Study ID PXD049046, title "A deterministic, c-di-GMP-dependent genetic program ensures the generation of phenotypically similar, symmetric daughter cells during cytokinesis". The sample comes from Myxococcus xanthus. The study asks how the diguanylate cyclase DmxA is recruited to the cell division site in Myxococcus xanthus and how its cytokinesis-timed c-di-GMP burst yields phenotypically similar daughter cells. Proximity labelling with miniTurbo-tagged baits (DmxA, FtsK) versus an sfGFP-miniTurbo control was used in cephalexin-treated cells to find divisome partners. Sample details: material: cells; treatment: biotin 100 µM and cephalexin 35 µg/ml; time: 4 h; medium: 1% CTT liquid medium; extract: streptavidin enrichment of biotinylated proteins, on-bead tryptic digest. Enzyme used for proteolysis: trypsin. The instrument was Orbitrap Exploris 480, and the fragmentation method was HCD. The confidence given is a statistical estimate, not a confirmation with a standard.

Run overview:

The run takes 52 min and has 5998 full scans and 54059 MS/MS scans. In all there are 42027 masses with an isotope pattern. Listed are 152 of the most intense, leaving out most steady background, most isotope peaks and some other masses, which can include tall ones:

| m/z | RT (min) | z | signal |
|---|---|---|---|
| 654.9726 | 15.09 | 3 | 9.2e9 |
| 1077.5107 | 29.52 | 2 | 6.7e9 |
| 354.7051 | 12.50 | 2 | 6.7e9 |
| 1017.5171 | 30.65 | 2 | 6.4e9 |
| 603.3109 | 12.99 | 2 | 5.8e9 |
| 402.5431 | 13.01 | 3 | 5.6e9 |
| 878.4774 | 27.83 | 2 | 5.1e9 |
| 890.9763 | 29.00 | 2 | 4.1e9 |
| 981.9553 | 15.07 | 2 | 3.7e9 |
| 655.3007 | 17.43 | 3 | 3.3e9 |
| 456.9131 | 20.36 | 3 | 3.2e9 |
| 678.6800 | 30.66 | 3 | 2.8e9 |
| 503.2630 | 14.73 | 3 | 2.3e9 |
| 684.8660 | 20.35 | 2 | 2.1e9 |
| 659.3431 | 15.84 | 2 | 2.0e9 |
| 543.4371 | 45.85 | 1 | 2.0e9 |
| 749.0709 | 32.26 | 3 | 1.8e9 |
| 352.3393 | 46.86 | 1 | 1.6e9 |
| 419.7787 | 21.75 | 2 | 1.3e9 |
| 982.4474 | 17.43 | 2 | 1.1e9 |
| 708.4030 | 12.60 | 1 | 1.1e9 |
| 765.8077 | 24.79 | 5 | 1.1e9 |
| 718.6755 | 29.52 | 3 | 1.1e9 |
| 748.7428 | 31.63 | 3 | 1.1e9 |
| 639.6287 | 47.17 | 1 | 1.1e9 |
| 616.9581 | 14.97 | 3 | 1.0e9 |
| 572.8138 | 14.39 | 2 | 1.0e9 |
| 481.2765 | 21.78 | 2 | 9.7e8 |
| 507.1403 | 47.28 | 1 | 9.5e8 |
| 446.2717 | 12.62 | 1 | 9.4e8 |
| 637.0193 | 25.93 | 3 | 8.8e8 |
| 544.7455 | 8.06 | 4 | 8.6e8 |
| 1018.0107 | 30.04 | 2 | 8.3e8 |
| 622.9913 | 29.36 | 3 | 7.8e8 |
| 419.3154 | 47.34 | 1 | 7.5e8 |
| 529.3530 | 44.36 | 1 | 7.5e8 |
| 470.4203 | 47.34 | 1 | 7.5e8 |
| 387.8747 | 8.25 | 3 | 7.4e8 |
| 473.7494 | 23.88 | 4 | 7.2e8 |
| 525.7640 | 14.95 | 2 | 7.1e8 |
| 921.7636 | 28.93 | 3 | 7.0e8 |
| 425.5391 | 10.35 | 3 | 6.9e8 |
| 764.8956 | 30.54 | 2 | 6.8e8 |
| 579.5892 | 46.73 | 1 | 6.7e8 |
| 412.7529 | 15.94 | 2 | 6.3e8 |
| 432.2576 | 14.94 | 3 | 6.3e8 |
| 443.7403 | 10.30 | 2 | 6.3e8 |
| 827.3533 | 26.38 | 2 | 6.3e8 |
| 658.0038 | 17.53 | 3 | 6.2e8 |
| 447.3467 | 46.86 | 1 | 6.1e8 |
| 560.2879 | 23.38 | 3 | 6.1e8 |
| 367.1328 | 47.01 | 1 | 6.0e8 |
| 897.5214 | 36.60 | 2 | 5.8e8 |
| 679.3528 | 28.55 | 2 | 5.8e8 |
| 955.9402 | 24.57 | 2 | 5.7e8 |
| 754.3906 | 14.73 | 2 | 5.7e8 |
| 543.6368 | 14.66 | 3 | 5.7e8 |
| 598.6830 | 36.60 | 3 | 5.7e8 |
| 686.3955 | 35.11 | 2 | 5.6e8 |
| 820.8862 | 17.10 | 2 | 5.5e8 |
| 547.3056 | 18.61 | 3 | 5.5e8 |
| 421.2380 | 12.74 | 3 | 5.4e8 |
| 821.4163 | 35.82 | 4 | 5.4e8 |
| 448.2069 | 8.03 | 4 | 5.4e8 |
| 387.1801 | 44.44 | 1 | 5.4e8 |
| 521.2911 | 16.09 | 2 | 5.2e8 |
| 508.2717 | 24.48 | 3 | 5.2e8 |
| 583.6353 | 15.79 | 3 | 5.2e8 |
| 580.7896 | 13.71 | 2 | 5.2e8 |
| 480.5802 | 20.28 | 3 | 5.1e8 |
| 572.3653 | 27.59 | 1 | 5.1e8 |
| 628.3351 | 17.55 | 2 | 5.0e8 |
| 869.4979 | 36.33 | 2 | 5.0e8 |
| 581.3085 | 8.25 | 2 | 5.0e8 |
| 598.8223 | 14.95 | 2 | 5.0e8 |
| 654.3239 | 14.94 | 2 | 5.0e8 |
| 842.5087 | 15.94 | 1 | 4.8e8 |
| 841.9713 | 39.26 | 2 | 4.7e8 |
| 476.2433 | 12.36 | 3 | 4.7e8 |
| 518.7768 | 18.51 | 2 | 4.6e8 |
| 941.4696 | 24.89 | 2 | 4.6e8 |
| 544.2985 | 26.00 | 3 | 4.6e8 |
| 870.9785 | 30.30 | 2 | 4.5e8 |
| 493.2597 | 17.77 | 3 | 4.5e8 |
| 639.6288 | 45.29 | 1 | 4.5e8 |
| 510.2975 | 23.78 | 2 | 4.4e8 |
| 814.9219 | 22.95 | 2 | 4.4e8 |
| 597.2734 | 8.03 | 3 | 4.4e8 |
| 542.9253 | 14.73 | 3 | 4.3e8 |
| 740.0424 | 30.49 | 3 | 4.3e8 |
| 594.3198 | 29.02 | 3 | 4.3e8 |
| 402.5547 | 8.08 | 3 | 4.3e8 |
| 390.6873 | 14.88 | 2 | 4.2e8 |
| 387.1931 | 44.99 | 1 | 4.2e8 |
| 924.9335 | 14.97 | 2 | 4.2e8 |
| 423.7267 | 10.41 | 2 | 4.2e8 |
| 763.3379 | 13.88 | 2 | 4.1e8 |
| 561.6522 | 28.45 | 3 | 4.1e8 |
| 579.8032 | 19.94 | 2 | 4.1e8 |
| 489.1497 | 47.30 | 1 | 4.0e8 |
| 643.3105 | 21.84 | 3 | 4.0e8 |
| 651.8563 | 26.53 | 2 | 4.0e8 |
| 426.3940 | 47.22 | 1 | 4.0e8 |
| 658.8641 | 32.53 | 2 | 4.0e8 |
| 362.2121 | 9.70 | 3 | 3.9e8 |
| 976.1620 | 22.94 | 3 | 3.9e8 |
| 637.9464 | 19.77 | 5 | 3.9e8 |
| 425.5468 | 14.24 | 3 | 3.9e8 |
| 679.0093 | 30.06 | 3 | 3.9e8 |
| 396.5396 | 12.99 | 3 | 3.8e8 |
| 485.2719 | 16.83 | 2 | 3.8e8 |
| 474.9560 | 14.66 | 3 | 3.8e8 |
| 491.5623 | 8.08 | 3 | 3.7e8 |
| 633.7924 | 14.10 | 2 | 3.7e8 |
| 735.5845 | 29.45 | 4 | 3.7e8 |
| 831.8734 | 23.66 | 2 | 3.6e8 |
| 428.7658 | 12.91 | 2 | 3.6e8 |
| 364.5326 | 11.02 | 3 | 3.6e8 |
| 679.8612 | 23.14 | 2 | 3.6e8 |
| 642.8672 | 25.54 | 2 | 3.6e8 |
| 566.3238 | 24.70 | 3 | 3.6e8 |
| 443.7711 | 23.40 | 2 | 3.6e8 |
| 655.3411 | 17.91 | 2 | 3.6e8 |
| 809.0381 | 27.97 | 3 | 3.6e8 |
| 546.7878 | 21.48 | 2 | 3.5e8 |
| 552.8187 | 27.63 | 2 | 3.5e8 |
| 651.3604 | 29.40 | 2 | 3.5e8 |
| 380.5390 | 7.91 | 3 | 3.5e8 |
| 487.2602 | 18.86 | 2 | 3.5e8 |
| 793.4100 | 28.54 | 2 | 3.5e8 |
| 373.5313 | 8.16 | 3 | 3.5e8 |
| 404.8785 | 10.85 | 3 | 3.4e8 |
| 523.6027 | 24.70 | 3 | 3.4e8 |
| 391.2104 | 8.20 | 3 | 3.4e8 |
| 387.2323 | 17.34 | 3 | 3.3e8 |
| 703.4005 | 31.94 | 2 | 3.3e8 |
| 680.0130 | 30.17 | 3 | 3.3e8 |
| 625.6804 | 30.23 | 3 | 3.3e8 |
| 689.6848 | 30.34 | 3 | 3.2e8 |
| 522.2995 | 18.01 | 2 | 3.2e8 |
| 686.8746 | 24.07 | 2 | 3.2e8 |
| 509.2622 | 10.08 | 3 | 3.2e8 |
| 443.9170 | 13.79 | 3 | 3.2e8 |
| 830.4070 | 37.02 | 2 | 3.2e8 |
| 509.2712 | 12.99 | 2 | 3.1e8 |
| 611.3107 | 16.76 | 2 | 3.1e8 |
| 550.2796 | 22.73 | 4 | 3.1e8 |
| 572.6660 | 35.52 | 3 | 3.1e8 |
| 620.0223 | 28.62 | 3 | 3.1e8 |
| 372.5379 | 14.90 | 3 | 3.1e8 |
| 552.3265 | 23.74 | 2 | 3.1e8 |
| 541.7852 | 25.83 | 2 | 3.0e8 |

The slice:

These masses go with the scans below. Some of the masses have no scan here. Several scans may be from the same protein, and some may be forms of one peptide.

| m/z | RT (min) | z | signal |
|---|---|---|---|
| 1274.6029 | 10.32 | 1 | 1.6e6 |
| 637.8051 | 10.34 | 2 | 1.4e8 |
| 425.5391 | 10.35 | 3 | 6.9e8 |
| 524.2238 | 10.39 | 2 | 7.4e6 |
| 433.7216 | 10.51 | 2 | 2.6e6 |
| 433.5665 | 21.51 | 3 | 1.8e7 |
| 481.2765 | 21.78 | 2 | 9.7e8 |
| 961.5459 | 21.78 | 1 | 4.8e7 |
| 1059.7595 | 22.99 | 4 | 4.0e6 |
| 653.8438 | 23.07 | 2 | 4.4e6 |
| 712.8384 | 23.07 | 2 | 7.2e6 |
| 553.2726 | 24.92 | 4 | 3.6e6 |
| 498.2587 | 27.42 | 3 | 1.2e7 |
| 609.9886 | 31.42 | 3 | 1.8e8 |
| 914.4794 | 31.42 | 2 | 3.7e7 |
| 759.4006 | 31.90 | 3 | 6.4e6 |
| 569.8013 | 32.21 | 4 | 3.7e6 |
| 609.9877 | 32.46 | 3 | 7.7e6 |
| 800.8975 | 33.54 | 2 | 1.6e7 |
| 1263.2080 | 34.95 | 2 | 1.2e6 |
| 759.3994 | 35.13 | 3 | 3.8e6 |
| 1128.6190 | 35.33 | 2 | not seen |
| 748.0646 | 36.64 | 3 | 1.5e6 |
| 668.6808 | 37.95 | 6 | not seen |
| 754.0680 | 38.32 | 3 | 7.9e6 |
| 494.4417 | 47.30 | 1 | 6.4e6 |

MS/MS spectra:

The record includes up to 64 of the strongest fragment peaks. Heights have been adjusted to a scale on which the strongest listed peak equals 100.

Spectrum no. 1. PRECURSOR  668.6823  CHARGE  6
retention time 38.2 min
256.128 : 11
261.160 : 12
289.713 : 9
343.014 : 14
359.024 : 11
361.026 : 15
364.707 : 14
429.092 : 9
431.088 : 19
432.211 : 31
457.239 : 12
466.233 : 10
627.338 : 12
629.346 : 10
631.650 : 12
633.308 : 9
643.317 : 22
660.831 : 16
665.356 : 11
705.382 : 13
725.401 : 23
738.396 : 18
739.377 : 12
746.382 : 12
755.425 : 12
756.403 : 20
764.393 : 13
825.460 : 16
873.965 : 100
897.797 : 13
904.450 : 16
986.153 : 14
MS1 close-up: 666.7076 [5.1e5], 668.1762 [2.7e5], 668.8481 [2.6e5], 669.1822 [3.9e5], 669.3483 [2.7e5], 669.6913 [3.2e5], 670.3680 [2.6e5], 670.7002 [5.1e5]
Match: no reliable match

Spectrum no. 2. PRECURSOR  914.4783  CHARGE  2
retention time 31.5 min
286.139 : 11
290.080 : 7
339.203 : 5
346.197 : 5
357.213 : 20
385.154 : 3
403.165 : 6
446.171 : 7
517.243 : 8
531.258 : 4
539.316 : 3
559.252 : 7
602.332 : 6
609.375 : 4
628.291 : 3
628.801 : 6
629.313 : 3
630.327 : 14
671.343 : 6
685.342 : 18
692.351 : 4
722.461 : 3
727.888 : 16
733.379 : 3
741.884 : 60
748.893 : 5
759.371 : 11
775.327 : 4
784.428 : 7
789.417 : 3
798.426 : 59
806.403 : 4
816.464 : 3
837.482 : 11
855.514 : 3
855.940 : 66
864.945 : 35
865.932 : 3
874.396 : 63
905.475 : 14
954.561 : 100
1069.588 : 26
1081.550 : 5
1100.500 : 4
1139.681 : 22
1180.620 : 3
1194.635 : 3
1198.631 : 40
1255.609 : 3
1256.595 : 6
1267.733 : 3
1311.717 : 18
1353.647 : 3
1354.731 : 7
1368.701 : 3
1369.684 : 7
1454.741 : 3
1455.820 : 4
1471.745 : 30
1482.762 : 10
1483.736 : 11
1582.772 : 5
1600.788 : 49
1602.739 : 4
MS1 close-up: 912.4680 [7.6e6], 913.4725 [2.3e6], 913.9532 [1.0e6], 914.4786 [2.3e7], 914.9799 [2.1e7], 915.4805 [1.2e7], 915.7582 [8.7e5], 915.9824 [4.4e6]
Match: VKEC[Carbamidomethyl]IEDPERLLLDV
ID confidence: 0.99
Protein: Dihydrolipoyllysine-residue succinyltransferase component of 2-oxoglutarate dehydrogenase complex (sucB, Q1CZK2)
Peak labels:
346.197 y3 +LDV
954.561 y8
1069.588 y9 +D
1198.631 y10 +E
1311.717 y11 +I
1471.745 y12 +C[Carbamidomethyl]
1600.788 y13 +E
864.945 y14++ +K
357.213 b3 +VKE
517.243 b4 +C[Carbamidomethyl]
630.327 b5 +I
759.371 b6 +E
874.396 b7 +D
1100.500 b9 +PE
1256.595 b10 +R
628.801 b10++
1369.684 b11 +L
685.342 b11++
1482.762 b12 +L
741.884 b12++
798.426 b13++ +L
855.940 b14++ +D
1180.620 y10-H2O
1582.772 y13-H2O
339.203 b3-H2O
789.417 b13-H2O++
602.332 a5
905.475 parent-H2O++
290.080 EC[Carbamidomethyl] internal
385.154 EC[Carbamidomethyl]I-H2O internal
403.165 EC[Carbamidomethyl]I internal
531.258 KEC[Carbamidomethyl]I internal
609.375 PERLL internal

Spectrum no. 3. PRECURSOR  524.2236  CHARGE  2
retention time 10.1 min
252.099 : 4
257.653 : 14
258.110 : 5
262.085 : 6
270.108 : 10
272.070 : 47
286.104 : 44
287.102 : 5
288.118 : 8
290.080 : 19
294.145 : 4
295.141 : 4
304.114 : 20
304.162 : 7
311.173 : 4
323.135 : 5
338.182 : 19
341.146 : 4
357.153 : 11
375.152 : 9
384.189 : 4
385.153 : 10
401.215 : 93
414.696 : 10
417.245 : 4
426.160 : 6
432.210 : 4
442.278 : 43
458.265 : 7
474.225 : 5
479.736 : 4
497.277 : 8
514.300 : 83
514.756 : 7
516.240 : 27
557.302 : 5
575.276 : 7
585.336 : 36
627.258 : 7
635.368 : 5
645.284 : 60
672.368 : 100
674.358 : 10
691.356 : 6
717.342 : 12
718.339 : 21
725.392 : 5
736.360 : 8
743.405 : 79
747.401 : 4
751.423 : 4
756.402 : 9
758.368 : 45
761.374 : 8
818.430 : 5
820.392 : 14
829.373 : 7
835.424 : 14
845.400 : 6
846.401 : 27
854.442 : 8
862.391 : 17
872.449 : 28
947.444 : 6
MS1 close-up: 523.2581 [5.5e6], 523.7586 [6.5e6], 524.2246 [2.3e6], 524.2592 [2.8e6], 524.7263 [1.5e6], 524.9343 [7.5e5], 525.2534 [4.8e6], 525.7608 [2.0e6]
Match: EC[Carbamidomethyl]IEDPER
ID confidence: 0.99
Protein: Dihydrolipoyllysine-residue succinyltransferase component of 2-oxoglutarate dehydrogenase complex (sucB, Q1CZK2)
Peak labels:
304.162 y2 +ER
401.215 y3 +P
516.240 y4 +D
645.284 y5 +E
758.368 y6 +I
290.080 b2 +EC[Carbamidomethyl]
384.189 y3-NH3
272.070 b2-H2O
385.153 b3-H2O
262.085 a2

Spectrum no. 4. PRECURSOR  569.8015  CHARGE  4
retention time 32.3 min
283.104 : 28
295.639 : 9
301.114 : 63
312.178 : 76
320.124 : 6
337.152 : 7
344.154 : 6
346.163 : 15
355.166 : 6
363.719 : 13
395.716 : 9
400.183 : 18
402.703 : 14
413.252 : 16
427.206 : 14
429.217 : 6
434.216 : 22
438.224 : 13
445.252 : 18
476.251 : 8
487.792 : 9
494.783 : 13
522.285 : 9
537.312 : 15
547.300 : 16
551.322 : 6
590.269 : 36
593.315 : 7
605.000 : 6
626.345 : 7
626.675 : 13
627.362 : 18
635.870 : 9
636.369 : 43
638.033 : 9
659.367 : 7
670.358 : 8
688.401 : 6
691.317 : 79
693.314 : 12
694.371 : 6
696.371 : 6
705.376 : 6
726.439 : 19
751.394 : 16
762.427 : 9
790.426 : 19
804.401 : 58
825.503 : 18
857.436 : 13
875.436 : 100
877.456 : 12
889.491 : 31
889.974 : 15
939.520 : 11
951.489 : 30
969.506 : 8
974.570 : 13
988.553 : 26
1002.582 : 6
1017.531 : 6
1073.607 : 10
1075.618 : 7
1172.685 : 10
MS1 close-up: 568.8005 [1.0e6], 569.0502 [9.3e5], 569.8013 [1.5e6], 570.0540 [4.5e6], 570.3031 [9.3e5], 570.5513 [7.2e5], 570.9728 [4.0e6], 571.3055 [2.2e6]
Match: DGQVVIRPIM[Oxidation]YIALTYDHR
ID confidence: 0.99
Protein: Dihydrolipoyllysine-residue succinyltransferase component of 2-oxoglutarate dehydrogenase complex (sucB, Q1CZK2)
Peak labels:
312.178 y2 +HR
427.206 y3 +D
590.269 y4 +Y
295.639 y4++
691.317 y5 +T
346.163 y5++
804.401 y6 +L
402.703 y6++
875.436 y7 +A
438.224 y7++
593.315 y14+++
626.345 y15+++ +V
988.553 y16++ +V
659.367 y16+++
301.114 b3 +DGQ
400.183 b4 +V
337.152 y5-H2O++
857.436 y7-H2O
429.217 y7-H2O++
283.104 b3-H2O
626.675 y15+++ iso1

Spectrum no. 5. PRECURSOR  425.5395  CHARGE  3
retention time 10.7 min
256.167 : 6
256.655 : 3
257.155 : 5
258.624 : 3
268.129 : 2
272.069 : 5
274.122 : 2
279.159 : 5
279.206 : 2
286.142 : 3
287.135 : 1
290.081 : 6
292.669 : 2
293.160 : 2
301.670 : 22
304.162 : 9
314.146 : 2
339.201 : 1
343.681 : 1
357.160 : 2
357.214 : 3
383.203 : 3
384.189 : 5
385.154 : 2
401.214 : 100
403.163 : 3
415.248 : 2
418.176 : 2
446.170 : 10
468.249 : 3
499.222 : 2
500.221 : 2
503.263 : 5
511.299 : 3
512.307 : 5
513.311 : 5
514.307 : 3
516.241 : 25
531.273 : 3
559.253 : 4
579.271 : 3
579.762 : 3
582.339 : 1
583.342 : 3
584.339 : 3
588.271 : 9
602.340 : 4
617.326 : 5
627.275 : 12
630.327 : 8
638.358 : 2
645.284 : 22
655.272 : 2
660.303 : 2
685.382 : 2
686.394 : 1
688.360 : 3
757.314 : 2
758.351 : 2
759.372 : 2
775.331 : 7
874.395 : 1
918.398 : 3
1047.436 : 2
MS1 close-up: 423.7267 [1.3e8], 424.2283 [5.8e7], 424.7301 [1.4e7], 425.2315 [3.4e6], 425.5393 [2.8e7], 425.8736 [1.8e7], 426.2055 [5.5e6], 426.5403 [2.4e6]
Relative to scan 3, this peptide measures about 227.16 Da heavier. Recurring here: scan 3's y2, y3, y4 and y5.
Match: VKEC[Carbamidomethyl]IEDPER
ID confidence: 0.99
Protein: Dihydrolipoyllysine-residue succinyltransferase component of 2-oxoglutarate dehydrogenase complex (sucB, Q1CZK2)
Peak labels:
304.162 y2 +ER
401.214 y3 +P
516.241 y4 +D
258.624 y4++
645.284 y5 +E
918.398 y7 +C[Carbamidomethyl]I
1047.436 y8 +E
588.271 y9++ +K
357.214 b3 +VKE
630.327 b5 +C[Carbamidomethyl]I
759.372 b6 +E
874.395 b7 +D
287.135 y2-NH3
383.203 y3-H2O
384.189 y3-NH3
627.275 y5-H2O
579.271 y9-H2O++
579.762 y9-NH3++
339.201 b3-H2O
500.221 b4-NH3
272.069 EC[Carbamidomethyl]-H2O internal
274.122 C[Carbamidomethyl]I internal
290.081 EC[Carbamidomethyl] internal
385.154 EC[Carbamidomethyl]I-H2O internal
403.163 EC[Carbamidomethyl]I internal
418.176 KEC[Carbamidomethyl] internal

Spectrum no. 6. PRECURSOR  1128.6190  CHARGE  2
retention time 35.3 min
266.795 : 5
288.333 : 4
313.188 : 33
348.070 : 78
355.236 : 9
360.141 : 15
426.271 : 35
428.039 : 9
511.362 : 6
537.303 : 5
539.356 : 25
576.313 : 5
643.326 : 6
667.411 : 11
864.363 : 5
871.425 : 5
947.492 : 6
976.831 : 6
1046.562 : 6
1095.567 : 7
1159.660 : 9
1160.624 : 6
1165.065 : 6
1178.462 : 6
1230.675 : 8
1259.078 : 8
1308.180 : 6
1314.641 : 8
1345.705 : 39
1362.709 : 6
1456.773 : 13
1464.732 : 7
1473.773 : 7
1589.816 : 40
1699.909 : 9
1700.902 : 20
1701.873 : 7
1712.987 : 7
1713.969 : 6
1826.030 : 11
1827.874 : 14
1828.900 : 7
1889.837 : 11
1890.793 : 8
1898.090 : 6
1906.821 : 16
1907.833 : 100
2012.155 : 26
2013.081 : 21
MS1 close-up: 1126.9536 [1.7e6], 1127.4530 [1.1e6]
Match: ALQLLQPLGQVHTVDVLADPE
ID confidence: 0.90
Protein: Glutaredoxin (grxD, A0A4Y6C9C3)
Peak labels:
360.141 y3 +DPE
643.326 y6 +VLA
1589.816 y15
313.188 b3 +ALQ
426.271 b4 +L
539.356 b5 +L
667.411 b6 +Q
1712.987 b16
1826.030 b17 +L
2012.155 b19 +AD
1046.562 b20-NH3++
511.362 a5
355.236 LQL internal

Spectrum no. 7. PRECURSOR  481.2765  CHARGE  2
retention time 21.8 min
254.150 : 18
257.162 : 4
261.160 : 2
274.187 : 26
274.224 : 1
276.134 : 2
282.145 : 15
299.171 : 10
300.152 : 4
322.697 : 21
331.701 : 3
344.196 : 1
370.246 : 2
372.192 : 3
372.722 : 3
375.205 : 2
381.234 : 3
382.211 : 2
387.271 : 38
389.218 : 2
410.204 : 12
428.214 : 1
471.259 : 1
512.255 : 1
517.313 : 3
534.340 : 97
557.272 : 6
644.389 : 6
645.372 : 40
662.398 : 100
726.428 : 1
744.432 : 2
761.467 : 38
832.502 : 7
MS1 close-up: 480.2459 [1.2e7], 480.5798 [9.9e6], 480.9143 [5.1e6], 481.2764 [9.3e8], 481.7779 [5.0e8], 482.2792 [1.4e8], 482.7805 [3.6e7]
Match: EAVQFLVR
ID confidence: 0.99
Protein: Dihydrolipoyllysine-residue succinyltransferase component of 2-oxoglutarate dehydrogenase complex (sucB, Q1CZK2)
Peak labels:
274.187 y2 +VR
387.271 y3 +L
534.340 y4 +F
662.398 y5 +Q
331.701 y5++
761.467 y6 +V
381.234 y6++
832.502 y7 +A
300.152 b3 +EAV
428.214 b4 +Q
257.162 y2-NH3
370.246 y3-NH3
517.313 y4-NH3
645.372 y5-NH3
372.722 y6-NH3++
282.145 b3-H2O
410.204 b4-H2O
557.272 b5-H2O
261.160 FL internal
276.134 QF internal
299.171 AVQ internal
375.205 VQF internal
389.218 QFL internal

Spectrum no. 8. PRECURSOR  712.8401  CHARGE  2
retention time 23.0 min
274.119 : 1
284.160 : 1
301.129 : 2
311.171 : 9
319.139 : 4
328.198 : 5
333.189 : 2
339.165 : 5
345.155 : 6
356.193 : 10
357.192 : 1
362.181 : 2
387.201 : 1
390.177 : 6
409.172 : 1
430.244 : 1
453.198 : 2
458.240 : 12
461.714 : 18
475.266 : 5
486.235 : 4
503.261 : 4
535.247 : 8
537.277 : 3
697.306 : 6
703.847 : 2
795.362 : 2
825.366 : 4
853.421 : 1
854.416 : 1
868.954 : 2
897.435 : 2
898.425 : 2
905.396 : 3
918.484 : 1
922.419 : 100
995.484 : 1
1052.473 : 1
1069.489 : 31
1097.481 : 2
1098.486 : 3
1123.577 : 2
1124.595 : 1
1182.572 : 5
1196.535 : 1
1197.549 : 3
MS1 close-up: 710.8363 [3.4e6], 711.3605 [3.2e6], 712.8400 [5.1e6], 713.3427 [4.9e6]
Match: GNALFPQC[Carbamidomethyl]GFSAR
ID confidence: 0.99
Protein: Glutaredoxin (grxD, A0A4Y6C9C3)
Peak labels:
333.189 y3 +SAR
537.277 y5 +GF
697.306 y6 +C[Carbamidomethyl]
825.366 y7 +Q
922.419 y8 +P
461.714 y8++
1069.489 y9 +F
535.247 y9++
1182.572 y10 +L
356.193 b4
503.261 b5 +F
905.396 y8-NH3
453.198 y8-NH3++
339.165 b4-NH3
486.235 b5-NH3
328.198 a4
475.266 a5

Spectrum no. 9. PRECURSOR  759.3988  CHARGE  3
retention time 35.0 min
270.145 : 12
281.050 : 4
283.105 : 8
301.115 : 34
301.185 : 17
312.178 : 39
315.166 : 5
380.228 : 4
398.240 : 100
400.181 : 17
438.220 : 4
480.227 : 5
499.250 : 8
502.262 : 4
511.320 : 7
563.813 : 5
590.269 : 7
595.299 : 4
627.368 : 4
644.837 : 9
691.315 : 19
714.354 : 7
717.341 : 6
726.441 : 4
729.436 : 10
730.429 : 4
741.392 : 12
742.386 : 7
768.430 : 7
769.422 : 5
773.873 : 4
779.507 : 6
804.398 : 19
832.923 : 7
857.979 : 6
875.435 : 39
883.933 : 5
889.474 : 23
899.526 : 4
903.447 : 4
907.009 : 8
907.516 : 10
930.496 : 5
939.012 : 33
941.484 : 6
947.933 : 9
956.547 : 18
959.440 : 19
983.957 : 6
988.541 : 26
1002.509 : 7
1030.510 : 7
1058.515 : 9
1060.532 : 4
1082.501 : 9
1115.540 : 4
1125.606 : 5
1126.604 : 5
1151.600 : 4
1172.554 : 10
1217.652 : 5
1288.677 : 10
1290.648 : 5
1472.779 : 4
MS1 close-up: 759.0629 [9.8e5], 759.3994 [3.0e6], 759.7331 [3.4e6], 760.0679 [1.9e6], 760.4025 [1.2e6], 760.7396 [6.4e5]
The same neutral mass as scan 4, in a different charge state, but 3 min later. Shared peaks include scan 4's b4, y2, y4, y5, y6, y7, y7++ and y16++.
Match: DGQVVIRPIM[Oxidation]YIALTYDHR
ID confidence: 0.99
Protein: Dihydrolipoyllysine-residue succinyltransferase component of 2-oxoglutarate dehydrogenase complex (sucB, Q1CZK2)
Peak labels:
312.178 y2 +HR
590.269 y4 +YD
691.315 y5 +T
804.398 y6 +L
875.435 y7 +A
438.220 y7++
832.923 y13++
889.474 y14++ +I
939.012 y15++ +V
988.541 y16++ +V
301.115 b3 +DGQ
400.181 b4 +V
499.250 b5 +V
768.430 b7 +IR
1125.606 b10 +PIM[Oxidation]
1288.677 b11 +Y
644.837 b11++
1472.779 b13 +IA
907.009 y15-CH4SO++
930.496 y15-NH3++
956.547 y16-CH4SO++
283.105 b3-H2O
595.299 b6-NH3
907.516 y15-CH4SO++ iso1
1126.604 b10 iso1

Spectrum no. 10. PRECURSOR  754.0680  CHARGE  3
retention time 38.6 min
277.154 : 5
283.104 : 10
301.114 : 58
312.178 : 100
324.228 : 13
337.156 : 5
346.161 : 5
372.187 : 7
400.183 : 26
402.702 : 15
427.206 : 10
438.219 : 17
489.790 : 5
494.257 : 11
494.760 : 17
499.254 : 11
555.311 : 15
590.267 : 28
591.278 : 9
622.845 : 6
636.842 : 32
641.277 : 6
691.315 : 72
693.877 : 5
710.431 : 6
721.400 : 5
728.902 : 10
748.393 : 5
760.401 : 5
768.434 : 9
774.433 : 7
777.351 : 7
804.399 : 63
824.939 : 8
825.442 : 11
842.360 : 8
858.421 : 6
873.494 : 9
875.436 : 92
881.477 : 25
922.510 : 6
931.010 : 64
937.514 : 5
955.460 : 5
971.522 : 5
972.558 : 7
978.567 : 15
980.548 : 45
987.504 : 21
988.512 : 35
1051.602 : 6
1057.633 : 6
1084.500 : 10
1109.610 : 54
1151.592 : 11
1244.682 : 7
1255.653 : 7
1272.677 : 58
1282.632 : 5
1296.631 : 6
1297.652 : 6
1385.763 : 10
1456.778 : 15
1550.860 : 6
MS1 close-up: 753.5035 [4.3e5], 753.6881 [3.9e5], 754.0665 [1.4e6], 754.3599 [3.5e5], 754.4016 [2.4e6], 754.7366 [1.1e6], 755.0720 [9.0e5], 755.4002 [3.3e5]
Relative to scan 9, this peptide measures about 15.99 Da lighter. The peaks in common include scan 9's b5, b7, y2, y4, y5, y6, y7 and y7++. Moved by the same mass, divided by the ion's charge: that scan's b10 to 1109.610, b11 to 1272.677, b11++ to 636.842, y13++ to 824.939, y14++ to 881.477.
Match: DGQVVIRPIMYIALTYDHR
ID confidence: 0.99
Protein: Dihydrolipoyllysine-residue succinyltransferase component of 2-oxoglutarate dehydrogenase complex (sucB, Q1CZK2)
Peak labels:
312.178 y2 +HR
427.206 y3 +D
590.267 y4 +Y
691.315 y5 +T
346.161 y5++
804.399 y6 +L
402.702 y6++
875.436 y7 +A
438.219 y7++
988.512 y8 +I
494.760 y8++
1151.592 y9 +Y
1282.632 y10 +M
824.939 y13++ +RPI
881.477 y14++ +I
931.010 y15++ +V
980.548 y16++ +V
301.114 b3 +DGQ
400.183 b4 +V
499.254 b5 +V
768.434 b7 +IR
978.567 b9 +PI
489.790 b9++
1109.610 b10 +M
555.311 b10++
1272.677 b11 +Y
636.842 b11++
1385.763 b12 +I
728.902 b13++ +A
337.156 y5-H2O++
858.421 y7-NH3
283.104 b3-H2O
1255.653 b11-NH3
372.187 a4
1244.682 a11
748.393 parent-NH3+++
277.154 YI internal
825.442 y13++ iso1

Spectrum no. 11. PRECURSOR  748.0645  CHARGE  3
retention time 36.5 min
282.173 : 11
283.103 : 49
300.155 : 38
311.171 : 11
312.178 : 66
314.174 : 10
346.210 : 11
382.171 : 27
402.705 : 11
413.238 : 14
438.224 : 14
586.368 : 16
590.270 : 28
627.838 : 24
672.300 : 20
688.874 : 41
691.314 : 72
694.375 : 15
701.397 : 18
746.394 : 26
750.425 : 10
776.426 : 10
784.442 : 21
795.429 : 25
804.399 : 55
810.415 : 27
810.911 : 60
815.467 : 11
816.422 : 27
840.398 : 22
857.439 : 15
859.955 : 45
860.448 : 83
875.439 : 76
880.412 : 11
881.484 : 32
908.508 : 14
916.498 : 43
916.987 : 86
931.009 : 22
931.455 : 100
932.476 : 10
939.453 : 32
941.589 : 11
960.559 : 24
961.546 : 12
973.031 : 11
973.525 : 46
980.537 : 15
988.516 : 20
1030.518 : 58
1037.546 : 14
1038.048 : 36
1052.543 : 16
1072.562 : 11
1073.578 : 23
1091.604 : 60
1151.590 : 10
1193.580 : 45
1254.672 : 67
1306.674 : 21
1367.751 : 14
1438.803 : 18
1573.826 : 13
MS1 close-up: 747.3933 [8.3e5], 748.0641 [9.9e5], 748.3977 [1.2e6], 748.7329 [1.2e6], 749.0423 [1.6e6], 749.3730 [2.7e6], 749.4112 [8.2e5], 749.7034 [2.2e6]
Relative to scan 10, the neutral mass is about 18.01 Da lighter. Shared peaks include scan 10's y6++, y7, y7++, y8, y9, y14++, y15++ and y16++. Shifted by that mass: scan 10's b3 to 283.103, b4 to 382.171, b7 to 750.425, b9 to 960.559, b10 to 1091.604.
Match: D[Dehydrated]GQVVIRPIMYIALTYDHR
ID confidence: 0.85
Protein: Dihydrolipoyllysine-residue succinyltransferase component of 2-oxoglutarate dehydrogenase complex (sucB, Q1CZK2)
Peak labels:
312.178 y2 +HR
590.270 y4 +YD
691.314 y5 +T
804.399 y6 +L
402.705 y6++
875.439 y7 +A
438.224 y7++
988.516 y8 +I
1151.590 y9 +Y
881.484 y14++
931.009 y15++ +V
980.537 y16++ +V
283.103 b3 +D[Dehydrated]GQ
382.171 b4 +V
750.425 b7 +VIR
960.559 b9 +PI
1091.604 b10 +M
1254.672 b11 +Y
627.838 b11++
1367.751 b12 +I
1438.803 b13 +A
776.426 b14++ +L
908.508 b16++ +TY
857.439 y7-H2O
816.422 y13-NH3++
1073.578 b10-H2O

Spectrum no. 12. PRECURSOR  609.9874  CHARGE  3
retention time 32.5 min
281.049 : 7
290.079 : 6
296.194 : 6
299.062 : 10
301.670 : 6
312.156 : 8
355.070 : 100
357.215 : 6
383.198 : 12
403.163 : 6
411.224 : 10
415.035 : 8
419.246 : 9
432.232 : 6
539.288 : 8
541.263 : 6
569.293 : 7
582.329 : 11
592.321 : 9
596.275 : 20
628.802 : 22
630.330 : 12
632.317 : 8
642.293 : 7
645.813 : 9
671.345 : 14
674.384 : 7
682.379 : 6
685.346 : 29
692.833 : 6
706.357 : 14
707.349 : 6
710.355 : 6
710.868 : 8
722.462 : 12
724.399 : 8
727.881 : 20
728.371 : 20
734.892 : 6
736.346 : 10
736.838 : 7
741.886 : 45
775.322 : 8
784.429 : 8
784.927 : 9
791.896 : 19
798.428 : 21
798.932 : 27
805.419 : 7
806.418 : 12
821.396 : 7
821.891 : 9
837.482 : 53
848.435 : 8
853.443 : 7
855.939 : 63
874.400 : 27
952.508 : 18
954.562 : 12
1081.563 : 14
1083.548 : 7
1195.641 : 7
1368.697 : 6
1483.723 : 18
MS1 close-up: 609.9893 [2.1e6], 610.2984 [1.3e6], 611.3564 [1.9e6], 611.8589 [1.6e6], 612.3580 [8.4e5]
The same neutral mass as scan 2, at another charge. Recurring here: scan 2's b5, b7, b10++, b11++, b12++, b13++, b14++ and y8.
Match: VKEC[Carbamidomethyl]IEDPERLLLDV
ID confidence: 0.99
Protein: Dihydrolipoyllysine-residue succinyltransferase component of 2-oxoglutarate dehydrogenase complex (sucB, Q1CZK2)
Peak labels:
954.562 y8
357.215 b3 +VKE
630.330 b5 +C[Carbamidomethyl]I
874.400 b7 +ED
628.802 b10++ +PER
685.346 b11++ +L
741.886 b12++ +L
798.428 b13++ +L
855.939 b14++ +D
791.896 y13-H2O++
403.163 EC[Carbamidomethyl]I internal
722.462 PERLLL internal
798.932 b13++ iso1

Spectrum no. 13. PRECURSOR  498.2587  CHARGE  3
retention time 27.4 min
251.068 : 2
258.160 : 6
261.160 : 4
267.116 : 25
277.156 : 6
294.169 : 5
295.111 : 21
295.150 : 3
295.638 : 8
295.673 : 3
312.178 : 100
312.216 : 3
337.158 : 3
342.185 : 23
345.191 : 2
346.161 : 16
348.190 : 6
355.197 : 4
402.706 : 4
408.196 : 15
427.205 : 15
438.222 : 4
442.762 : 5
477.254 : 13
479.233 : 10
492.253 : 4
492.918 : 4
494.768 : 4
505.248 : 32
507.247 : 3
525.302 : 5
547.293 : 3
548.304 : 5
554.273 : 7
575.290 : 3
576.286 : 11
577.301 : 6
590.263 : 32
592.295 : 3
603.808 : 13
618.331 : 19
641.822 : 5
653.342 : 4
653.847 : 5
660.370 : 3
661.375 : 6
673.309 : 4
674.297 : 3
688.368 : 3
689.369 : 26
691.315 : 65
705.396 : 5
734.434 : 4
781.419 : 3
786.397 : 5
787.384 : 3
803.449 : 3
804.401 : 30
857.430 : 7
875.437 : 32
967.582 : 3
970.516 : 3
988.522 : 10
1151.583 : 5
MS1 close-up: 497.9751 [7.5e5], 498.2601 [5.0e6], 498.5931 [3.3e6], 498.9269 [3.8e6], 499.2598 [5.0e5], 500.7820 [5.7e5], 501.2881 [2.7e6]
Relative to scan 10, the neutral mass is about 767.43 Da lighter. Shared peaks include scan 10's y5++, y6, y6++, y7, y7++, y8, y8++ and y9. Moved by the same mass: that scan's b10 to 342.185 (b3 here), b11 to 505.248 (b4 here), b12 to 618.331 (b5 here).
Match: PIMYIALTYDHR
ID confidence: 0.98
Protein: Dihydrolipoyllysine-residue succinyltransferase component of 2-oxoglutarate dehydrogenase complex (sucB, Q1CZK2)
Peak labels:
312.178 y2 +HR
427.205 y3 +D
590.263 y4 +Y
295.638 y4++
691.315 y5 +T
346.161 y5++
804.401 y6 +L
402.706 y6++
875.437 y7 +A
438.222 y7++
988.522 y8 +I
494.768 y8++
1151.583 y9 +Y
641.822 y10++ +M
342.185 b3 +PIM
505.248 b4 +Y
618.331 b5 +I
689.369 b6 +A
294.169 y2-H2O
295.150 y2-NH3
673.309 y5-H2O
337.158 y5-H2O++
786.397 y6-H2O
857.430 y7-H2O
970.516 y8-H2O
477.254 a4
661.375 a6
492.253 parent-H2O+++
267.116 MY-CO internal
277.156 YI internal
295.111 MY internal
348.190 YIA internal
408.196 IMY internal
479.233 MYIA internal

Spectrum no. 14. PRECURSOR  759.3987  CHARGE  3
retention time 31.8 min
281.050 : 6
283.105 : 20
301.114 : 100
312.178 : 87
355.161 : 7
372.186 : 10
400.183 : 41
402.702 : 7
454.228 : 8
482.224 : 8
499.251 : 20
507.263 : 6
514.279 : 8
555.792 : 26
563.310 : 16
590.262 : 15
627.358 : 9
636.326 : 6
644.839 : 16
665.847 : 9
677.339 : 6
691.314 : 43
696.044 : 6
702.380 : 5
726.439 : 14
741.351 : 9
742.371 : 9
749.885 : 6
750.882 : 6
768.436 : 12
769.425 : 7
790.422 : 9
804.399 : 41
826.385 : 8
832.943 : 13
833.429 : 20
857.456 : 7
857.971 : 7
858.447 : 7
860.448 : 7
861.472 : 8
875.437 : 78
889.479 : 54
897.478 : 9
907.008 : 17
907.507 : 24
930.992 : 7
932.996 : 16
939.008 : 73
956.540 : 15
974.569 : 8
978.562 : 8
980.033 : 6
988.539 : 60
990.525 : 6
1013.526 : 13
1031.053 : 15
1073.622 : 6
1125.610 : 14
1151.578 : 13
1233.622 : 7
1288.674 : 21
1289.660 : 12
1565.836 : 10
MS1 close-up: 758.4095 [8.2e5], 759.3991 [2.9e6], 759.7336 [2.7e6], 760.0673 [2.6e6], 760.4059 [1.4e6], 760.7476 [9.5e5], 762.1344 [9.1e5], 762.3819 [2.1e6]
Same precursor as scan 9, but 3 min earlier. Recurring here: scan 9's b11++, y2, y4, y5, y6, y7, y14++ and y15++.
Match: DGQVVIRPIM[Oxidation]YIALTYDHR
ID confidence: 0.99
Protein: Dihydrolipoyllysine-residue succinyltransferase component of 2-oxoglutarate dehydrogenase complex (sucB, Q1CZK2)
Peak labels:
312.178 y2 +HR
590.262 y4 +YD
691.314 y5 +T
804.399 y6 +L
402.702 y6++
875.437 y7 +A
1151.578 y9 +YI
889.479 y14++
939.008 y15++ +V
301.114 b3 +DGQ
400.183 b4 +V
499.251 b5 +V
768.436 b7 +IR
978.562 b9 +PI
1125.610 b10 +M[Oxidation]
563.310 b10++
1288.674 b11 +Y
644.839 b11++
907.008 y15-CH4SO++
980.033 y16-NH3++
283.105 b3-H2O
482.224 b5-NH3
636.326 b11-NH3++
372.186 a4
514.279 RPIM[Oxidation] internal
907.507 y15-CH4SO++ iso1

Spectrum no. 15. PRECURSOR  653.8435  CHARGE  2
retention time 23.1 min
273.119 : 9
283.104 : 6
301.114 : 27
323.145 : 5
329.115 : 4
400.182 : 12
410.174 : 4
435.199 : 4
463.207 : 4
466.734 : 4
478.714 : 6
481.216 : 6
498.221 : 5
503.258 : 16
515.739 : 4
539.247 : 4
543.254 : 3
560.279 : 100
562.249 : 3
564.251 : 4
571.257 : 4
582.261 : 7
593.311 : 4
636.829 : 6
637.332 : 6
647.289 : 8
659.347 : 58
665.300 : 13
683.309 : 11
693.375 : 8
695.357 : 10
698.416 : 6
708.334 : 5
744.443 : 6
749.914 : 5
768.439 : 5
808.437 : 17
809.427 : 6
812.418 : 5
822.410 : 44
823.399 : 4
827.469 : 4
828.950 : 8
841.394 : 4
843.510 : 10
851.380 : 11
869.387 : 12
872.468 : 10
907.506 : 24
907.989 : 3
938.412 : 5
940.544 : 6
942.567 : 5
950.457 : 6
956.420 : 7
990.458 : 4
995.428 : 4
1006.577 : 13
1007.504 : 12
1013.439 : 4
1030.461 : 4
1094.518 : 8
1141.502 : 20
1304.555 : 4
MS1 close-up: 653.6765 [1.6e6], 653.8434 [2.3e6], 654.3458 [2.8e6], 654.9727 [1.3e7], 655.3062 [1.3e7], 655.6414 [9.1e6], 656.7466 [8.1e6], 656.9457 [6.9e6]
Against scan 14, this peptide measures about 969.50 Da lighter. The peaks in common include scan 14's b3, b4 and b7.
Match: DGQVVIRPIM[Oxidation]Y
ID confidence: 0.99
Protein: Dihydrolipoyllysine-residue succinyltransferase component of 2-oxoglutarate dehydrogenase complex (sucB, Q1CZK2)
Peak labels:
329.115 y2 +M[Oxidation]Y
539.247 y4 +PI
695.357 y5 +R
808.437 y6 +I
907.506 y7 +V
1006.577 y8 +V
301.114 b3 +DGQ
400.182 b4 +V
768.439 b7 +VIR
744.443 y6-CH4SO
843.510 y7-CH4SO
283.104 b3-H2O
273.119 a3

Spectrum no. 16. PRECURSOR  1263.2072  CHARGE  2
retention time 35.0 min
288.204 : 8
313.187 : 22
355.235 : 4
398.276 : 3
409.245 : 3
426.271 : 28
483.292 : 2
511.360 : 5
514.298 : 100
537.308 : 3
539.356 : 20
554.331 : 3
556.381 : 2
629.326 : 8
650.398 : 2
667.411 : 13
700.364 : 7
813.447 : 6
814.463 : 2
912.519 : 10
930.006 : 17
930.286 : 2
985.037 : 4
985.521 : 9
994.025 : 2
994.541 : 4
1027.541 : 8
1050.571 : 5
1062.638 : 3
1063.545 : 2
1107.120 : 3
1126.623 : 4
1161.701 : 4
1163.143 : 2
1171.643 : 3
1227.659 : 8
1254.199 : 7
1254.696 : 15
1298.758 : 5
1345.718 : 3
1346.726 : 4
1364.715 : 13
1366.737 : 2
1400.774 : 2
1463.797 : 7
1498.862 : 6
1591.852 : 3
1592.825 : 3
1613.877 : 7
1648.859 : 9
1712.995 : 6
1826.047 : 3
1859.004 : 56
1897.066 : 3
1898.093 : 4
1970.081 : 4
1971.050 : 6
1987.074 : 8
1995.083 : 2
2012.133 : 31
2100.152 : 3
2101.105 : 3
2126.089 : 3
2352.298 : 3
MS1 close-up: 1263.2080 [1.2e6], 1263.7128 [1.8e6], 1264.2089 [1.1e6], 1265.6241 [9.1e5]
Relative to scan 6, the neutral mass is about 269.18 Da heavier. Recurring here: that scan's b3, b4, b5, b6, b16, b17 and b19. Moved by the same mass: scan 6's y3 to 629.326 (y5 here), y6 to 912.519 (y8 here), y15 to 1859.004 (y17 here).
Match: ALQLLQPLGQVHTVDVLADPEIR
ID confidence: 0.99
Protein: Glutaredoxin (grxD, A0A4Y6C9C3)
Peak labels:
288.204 y2 +IR
514.298 y4 +PE
629.326 y5 +D
700.364 y6 +A
813.447 y7 +L
912.519 y8 +V
1027.541 y9 +D
1126.623 y10 +V
1227.659 y11 +T
1364.715 y12 +H
1463.797 y13 +V
1591.852 y14 +Q
1648.859 y15 +G
1859.004 y17 +PL
930.006 y17++
1987.074 y18 +Q
994.025 y18++
2100.152 y19 +L
1050.571 y19++
1107.120 y20++ +L
313.187 b3 +ALQ
426.271 b4 +L
539.356 b5 +L
667.411 b6 +Q
1062.638 b10
1161.701 b11 +V
1298.758 b12 +H
1498.862 b14 +TV
1613.877 b15 +D
1712.995 b16 +V
1826.047 b17 +L
1897.066 b18 +A
2012.133 b19 +D
1346.726 y12-H2O
985.037 y18-H2O++
985.521 y18-NH3++
409.245 b4-NH3
650.398 b6-NH3
1995.083 b19-NH3
398.276 a4
511.360 a5
1254.199 parent-H2O++
1254.696 parent-NH3++
355.235 LQL internal
483.292 QLLQ internal

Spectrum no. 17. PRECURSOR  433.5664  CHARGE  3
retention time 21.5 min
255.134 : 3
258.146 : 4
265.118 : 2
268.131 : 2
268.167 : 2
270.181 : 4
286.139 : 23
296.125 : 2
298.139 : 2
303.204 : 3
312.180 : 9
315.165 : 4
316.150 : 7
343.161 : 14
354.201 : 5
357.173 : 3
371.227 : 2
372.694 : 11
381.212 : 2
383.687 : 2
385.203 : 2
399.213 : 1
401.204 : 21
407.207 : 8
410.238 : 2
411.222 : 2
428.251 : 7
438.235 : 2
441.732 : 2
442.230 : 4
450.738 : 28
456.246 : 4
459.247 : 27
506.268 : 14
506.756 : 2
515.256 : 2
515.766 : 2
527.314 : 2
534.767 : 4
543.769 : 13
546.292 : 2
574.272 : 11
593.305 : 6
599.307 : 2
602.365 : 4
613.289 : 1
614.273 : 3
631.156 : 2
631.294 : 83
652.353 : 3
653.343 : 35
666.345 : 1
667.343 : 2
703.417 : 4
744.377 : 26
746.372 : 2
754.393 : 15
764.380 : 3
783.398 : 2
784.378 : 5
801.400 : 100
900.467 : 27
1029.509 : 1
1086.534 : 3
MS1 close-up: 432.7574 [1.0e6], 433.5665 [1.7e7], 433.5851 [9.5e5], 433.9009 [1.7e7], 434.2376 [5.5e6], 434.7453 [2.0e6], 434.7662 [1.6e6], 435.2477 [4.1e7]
Match: LVGEVGLGDFHR
ID confidence: 0.99
Protein: Acetyltransferase, GNAT family (MXAN_5306, Q1D1L6)
Peak labels:
312.180 y2 +HR
459.247 y3 +F
574.272 y4 +D
631.294 y5 +G
316.150 y5++
744.377 y6 +L
372.694 y6++
801.400 y7 +G
401.204 y7++
900.467 y8 +V
450.738 y8++
1029.509 y9 +E
515.256 y9++
1086.534 y10 +G
543.769 y10++
593.305 y11++ +V
270.181 b3 +LVG
613.289 y5-H2O
614.273 y5-NH3
784.378 y7-NH3
441.732 y8-H2O++
534.767 y10-H2O++
381.212 b4-H2O
268.131 VGE-H2O internal
286.139 VGE internal
343.161 GEVG internal

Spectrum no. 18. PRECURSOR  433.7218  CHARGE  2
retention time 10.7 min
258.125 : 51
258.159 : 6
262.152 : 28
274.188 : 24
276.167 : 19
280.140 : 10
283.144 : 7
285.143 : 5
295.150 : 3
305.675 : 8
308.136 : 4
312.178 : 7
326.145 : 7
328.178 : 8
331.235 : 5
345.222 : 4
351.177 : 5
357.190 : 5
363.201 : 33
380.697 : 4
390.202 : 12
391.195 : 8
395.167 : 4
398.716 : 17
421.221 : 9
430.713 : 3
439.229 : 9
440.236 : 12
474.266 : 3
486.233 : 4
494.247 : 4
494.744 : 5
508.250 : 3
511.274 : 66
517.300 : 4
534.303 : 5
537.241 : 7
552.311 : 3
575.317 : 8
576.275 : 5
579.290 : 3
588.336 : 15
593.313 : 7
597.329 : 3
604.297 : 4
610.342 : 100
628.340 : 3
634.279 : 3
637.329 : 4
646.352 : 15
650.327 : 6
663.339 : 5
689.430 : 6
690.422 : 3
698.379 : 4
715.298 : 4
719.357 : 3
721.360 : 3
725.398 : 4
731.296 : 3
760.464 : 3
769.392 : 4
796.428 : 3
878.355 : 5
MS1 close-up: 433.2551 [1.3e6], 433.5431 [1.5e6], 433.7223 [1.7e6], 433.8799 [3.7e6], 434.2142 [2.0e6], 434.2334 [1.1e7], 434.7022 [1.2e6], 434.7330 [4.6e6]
Match: GYATEAVR
ID confidence: 0.90
Protein: Acetyltransferase, GNAT family (MXAN_5306, Q1D1L6)
Peak labels:
274.188 y2 +VR
345.222 y3 +A
474.266 y4 +E
575.317 y5 +T
646.352 y6 +A
628.340 y6-H2O
Likely also present: AWVAQHR, charge 2, m/z 434.23; its peaks: b2 258.125, y2 312.178, b3 357.190, y3 440.236, y4 511.274, y5 610.342

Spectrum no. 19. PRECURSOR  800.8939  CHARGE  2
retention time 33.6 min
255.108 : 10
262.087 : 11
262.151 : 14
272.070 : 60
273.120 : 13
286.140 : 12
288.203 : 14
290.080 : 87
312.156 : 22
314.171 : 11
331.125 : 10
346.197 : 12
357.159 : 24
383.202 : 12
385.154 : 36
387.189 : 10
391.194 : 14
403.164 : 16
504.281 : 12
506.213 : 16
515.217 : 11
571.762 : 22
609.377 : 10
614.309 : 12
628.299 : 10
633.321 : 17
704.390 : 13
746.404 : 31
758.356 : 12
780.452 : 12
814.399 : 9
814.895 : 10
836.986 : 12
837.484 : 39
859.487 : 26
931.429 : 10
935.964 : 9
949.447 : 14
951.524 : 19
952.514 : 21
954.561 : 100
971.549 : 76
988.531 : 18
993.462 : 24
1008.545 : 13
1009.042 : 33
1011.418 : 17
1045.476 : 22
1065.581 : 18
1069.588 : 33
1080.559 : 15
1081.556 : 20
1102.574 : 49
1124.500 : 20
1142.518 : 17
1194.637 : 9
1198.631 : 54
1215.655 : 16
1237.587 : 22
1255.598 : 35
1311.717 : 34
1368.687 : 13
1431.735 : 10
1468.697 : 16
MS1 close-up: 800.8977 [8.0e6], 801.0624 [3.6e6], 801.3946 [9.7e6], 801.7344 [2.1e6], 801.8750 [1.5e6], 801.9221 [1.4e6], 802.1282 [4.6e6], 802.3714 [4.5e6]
Relative to scan 12, this peptide measures about 227.17 Da lighter. Recurring here: that scan's y8. Shifted by that mass, divided by the ion's charge: that scan's b5 to 403.164 (b3 here), b10++ to 515.217 (b8++ here), b11++ to 571.762 (b9++ here), b12++ to 628.299 (b10++ here).
Match: EC[Carbamidomethyl]IEDPERLLLDV
ID confidence: 0.99
Protein: Dihydrolipoyllysine-residue succinyltransferase component of 2-oxoglutarate dehydrogenase complex (sucB, Q1CZK2)
Peak labels:
346.197 y3 +LDV
954.561 y8
1069.588 y9 +D
1198.631 y10 +E
1311.717 y11 +I
290.080 b2 +EC[Carbamidomethyl]
403.164 b3 +I
515.217 b8++
1142.518 b9 +L
571.762 b9++
1255.598 b10 +L
628.299 b10++
1368.687 b11 +L
272.070 b2-H2O
385.154 b3-H2O
1011.418 b8-H2O
506.213 b8-H2O++
1124.500 b9-H2O
1237.587 b10-H2O
262.087 a2
383.202 PER internal
Likely also present: LYGHSSASGANYVSNEVDC[Carbamidomethyl]LTDFEAKLEK, charge 4, m/z 801.88; its peaks: b10 931.429, b11 1045.476, y9 1080.559, y12 1468.697

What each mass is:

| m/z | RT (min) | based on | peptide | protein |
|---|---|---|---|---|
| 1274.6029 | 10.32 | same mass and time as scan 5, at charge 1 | VKEC[Carbamidomethyl]IEDPER | sucB |
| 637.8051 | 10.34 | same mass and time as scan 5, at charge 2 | VKEC[Carbamidomethyl]IEDPER | sucB |
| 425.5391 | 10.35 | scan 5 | VKEC[Carbamidomethyl]IEDPER | sucB |
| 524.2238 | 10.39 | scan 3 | EC[Carbamidomethyl]IEDPER | sucB |
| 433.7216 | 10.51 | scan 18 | GYATEAVR | Acetyltransferase, GNAT family (Q1D1L6) |
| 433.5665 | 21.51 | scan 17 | LVGEVGLGDFHR | Acetyltransferase, GNAT family (Q1D1L6) |
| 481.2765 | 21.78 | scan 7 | EAVQFLVR | sucB |
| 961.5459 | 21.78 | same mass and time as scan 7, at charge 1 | EAVQFLVR | sucB |
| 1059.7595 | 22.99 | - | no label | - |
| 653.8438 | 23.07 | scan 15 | DGQVVIRPIM[Oxidation]Y | sucB |
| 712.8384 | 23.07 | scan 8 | GNALFPQC[Carbamidomethyl]GFSAR | grxD |
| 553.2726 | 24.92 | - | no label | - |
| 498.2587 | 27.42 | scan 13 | PIMYIALTYDHR | sucB |
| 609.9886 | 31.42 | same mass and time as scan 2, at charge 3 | VKEC[Carbamidomethyl]IEDPERLLLDV | sucB |
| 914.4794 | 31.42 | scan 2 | VKEC[Carbamidomethyl]IEDPERLLLDV | sucB |
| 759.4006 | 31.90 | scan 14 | DGQVVIRPIM[Oxidation]YIALTYDHR | sucB |
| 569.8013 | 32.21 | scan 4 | DGQVVIRPIM[Oxidation]YIALTYDHR | sucB |
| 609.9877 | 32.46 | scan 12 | VKEC[Carbamidomethyl]IEDPERLLLDV | sucB |
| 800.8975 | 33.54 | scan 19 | EC[Carbamidomethyl]IEDPERLLLDV | sucB |
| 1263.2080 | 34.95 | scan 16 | ALQLLQPLGQVHTVDVLADPEIR | grxD |
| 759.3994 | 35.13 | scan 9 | DGQVVIRPIM[Oxidation]YIALTYDHR | sucB |
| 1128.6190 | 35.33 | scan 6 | ALQLLQPLGQVHTVDVLADPE | grxD |
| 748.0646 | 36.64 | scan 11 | D[Dehydrated]GQVVIRPIMYIALTYDHR | sucB |
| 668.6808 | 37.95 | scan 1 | no label | - |
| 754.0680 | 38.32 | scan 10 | DGQVVIRPIMYIALTYDHR | sucB |
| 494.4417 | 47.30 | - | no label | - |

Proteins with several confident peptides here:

- Scans 2, 3, 4, 5, 7, 9, 10, 11, 12, 13, 14, 15 and 19: 8 peptides of Dihydrolipoyllysine-residue succinyltransferase component of 2-oxoglutarate dehydrogenase complex (sucB, Q1CZK2). These scans cover residues 352-370 and 376-398 of its 398 residues.
- Scans 6, 8 and 16: 3 peptides of Glutaredoxin (grxD, A0A4Y6C9C3). These scans cover residues 24-59 of its 106 residues.
- Scans 17 and 18: 2 peptides of Acetyltransferase, GNAT family (MXAN_5306, Q1D1L6). These scans cover residues 79-90 and 114-121 of its 182 residues.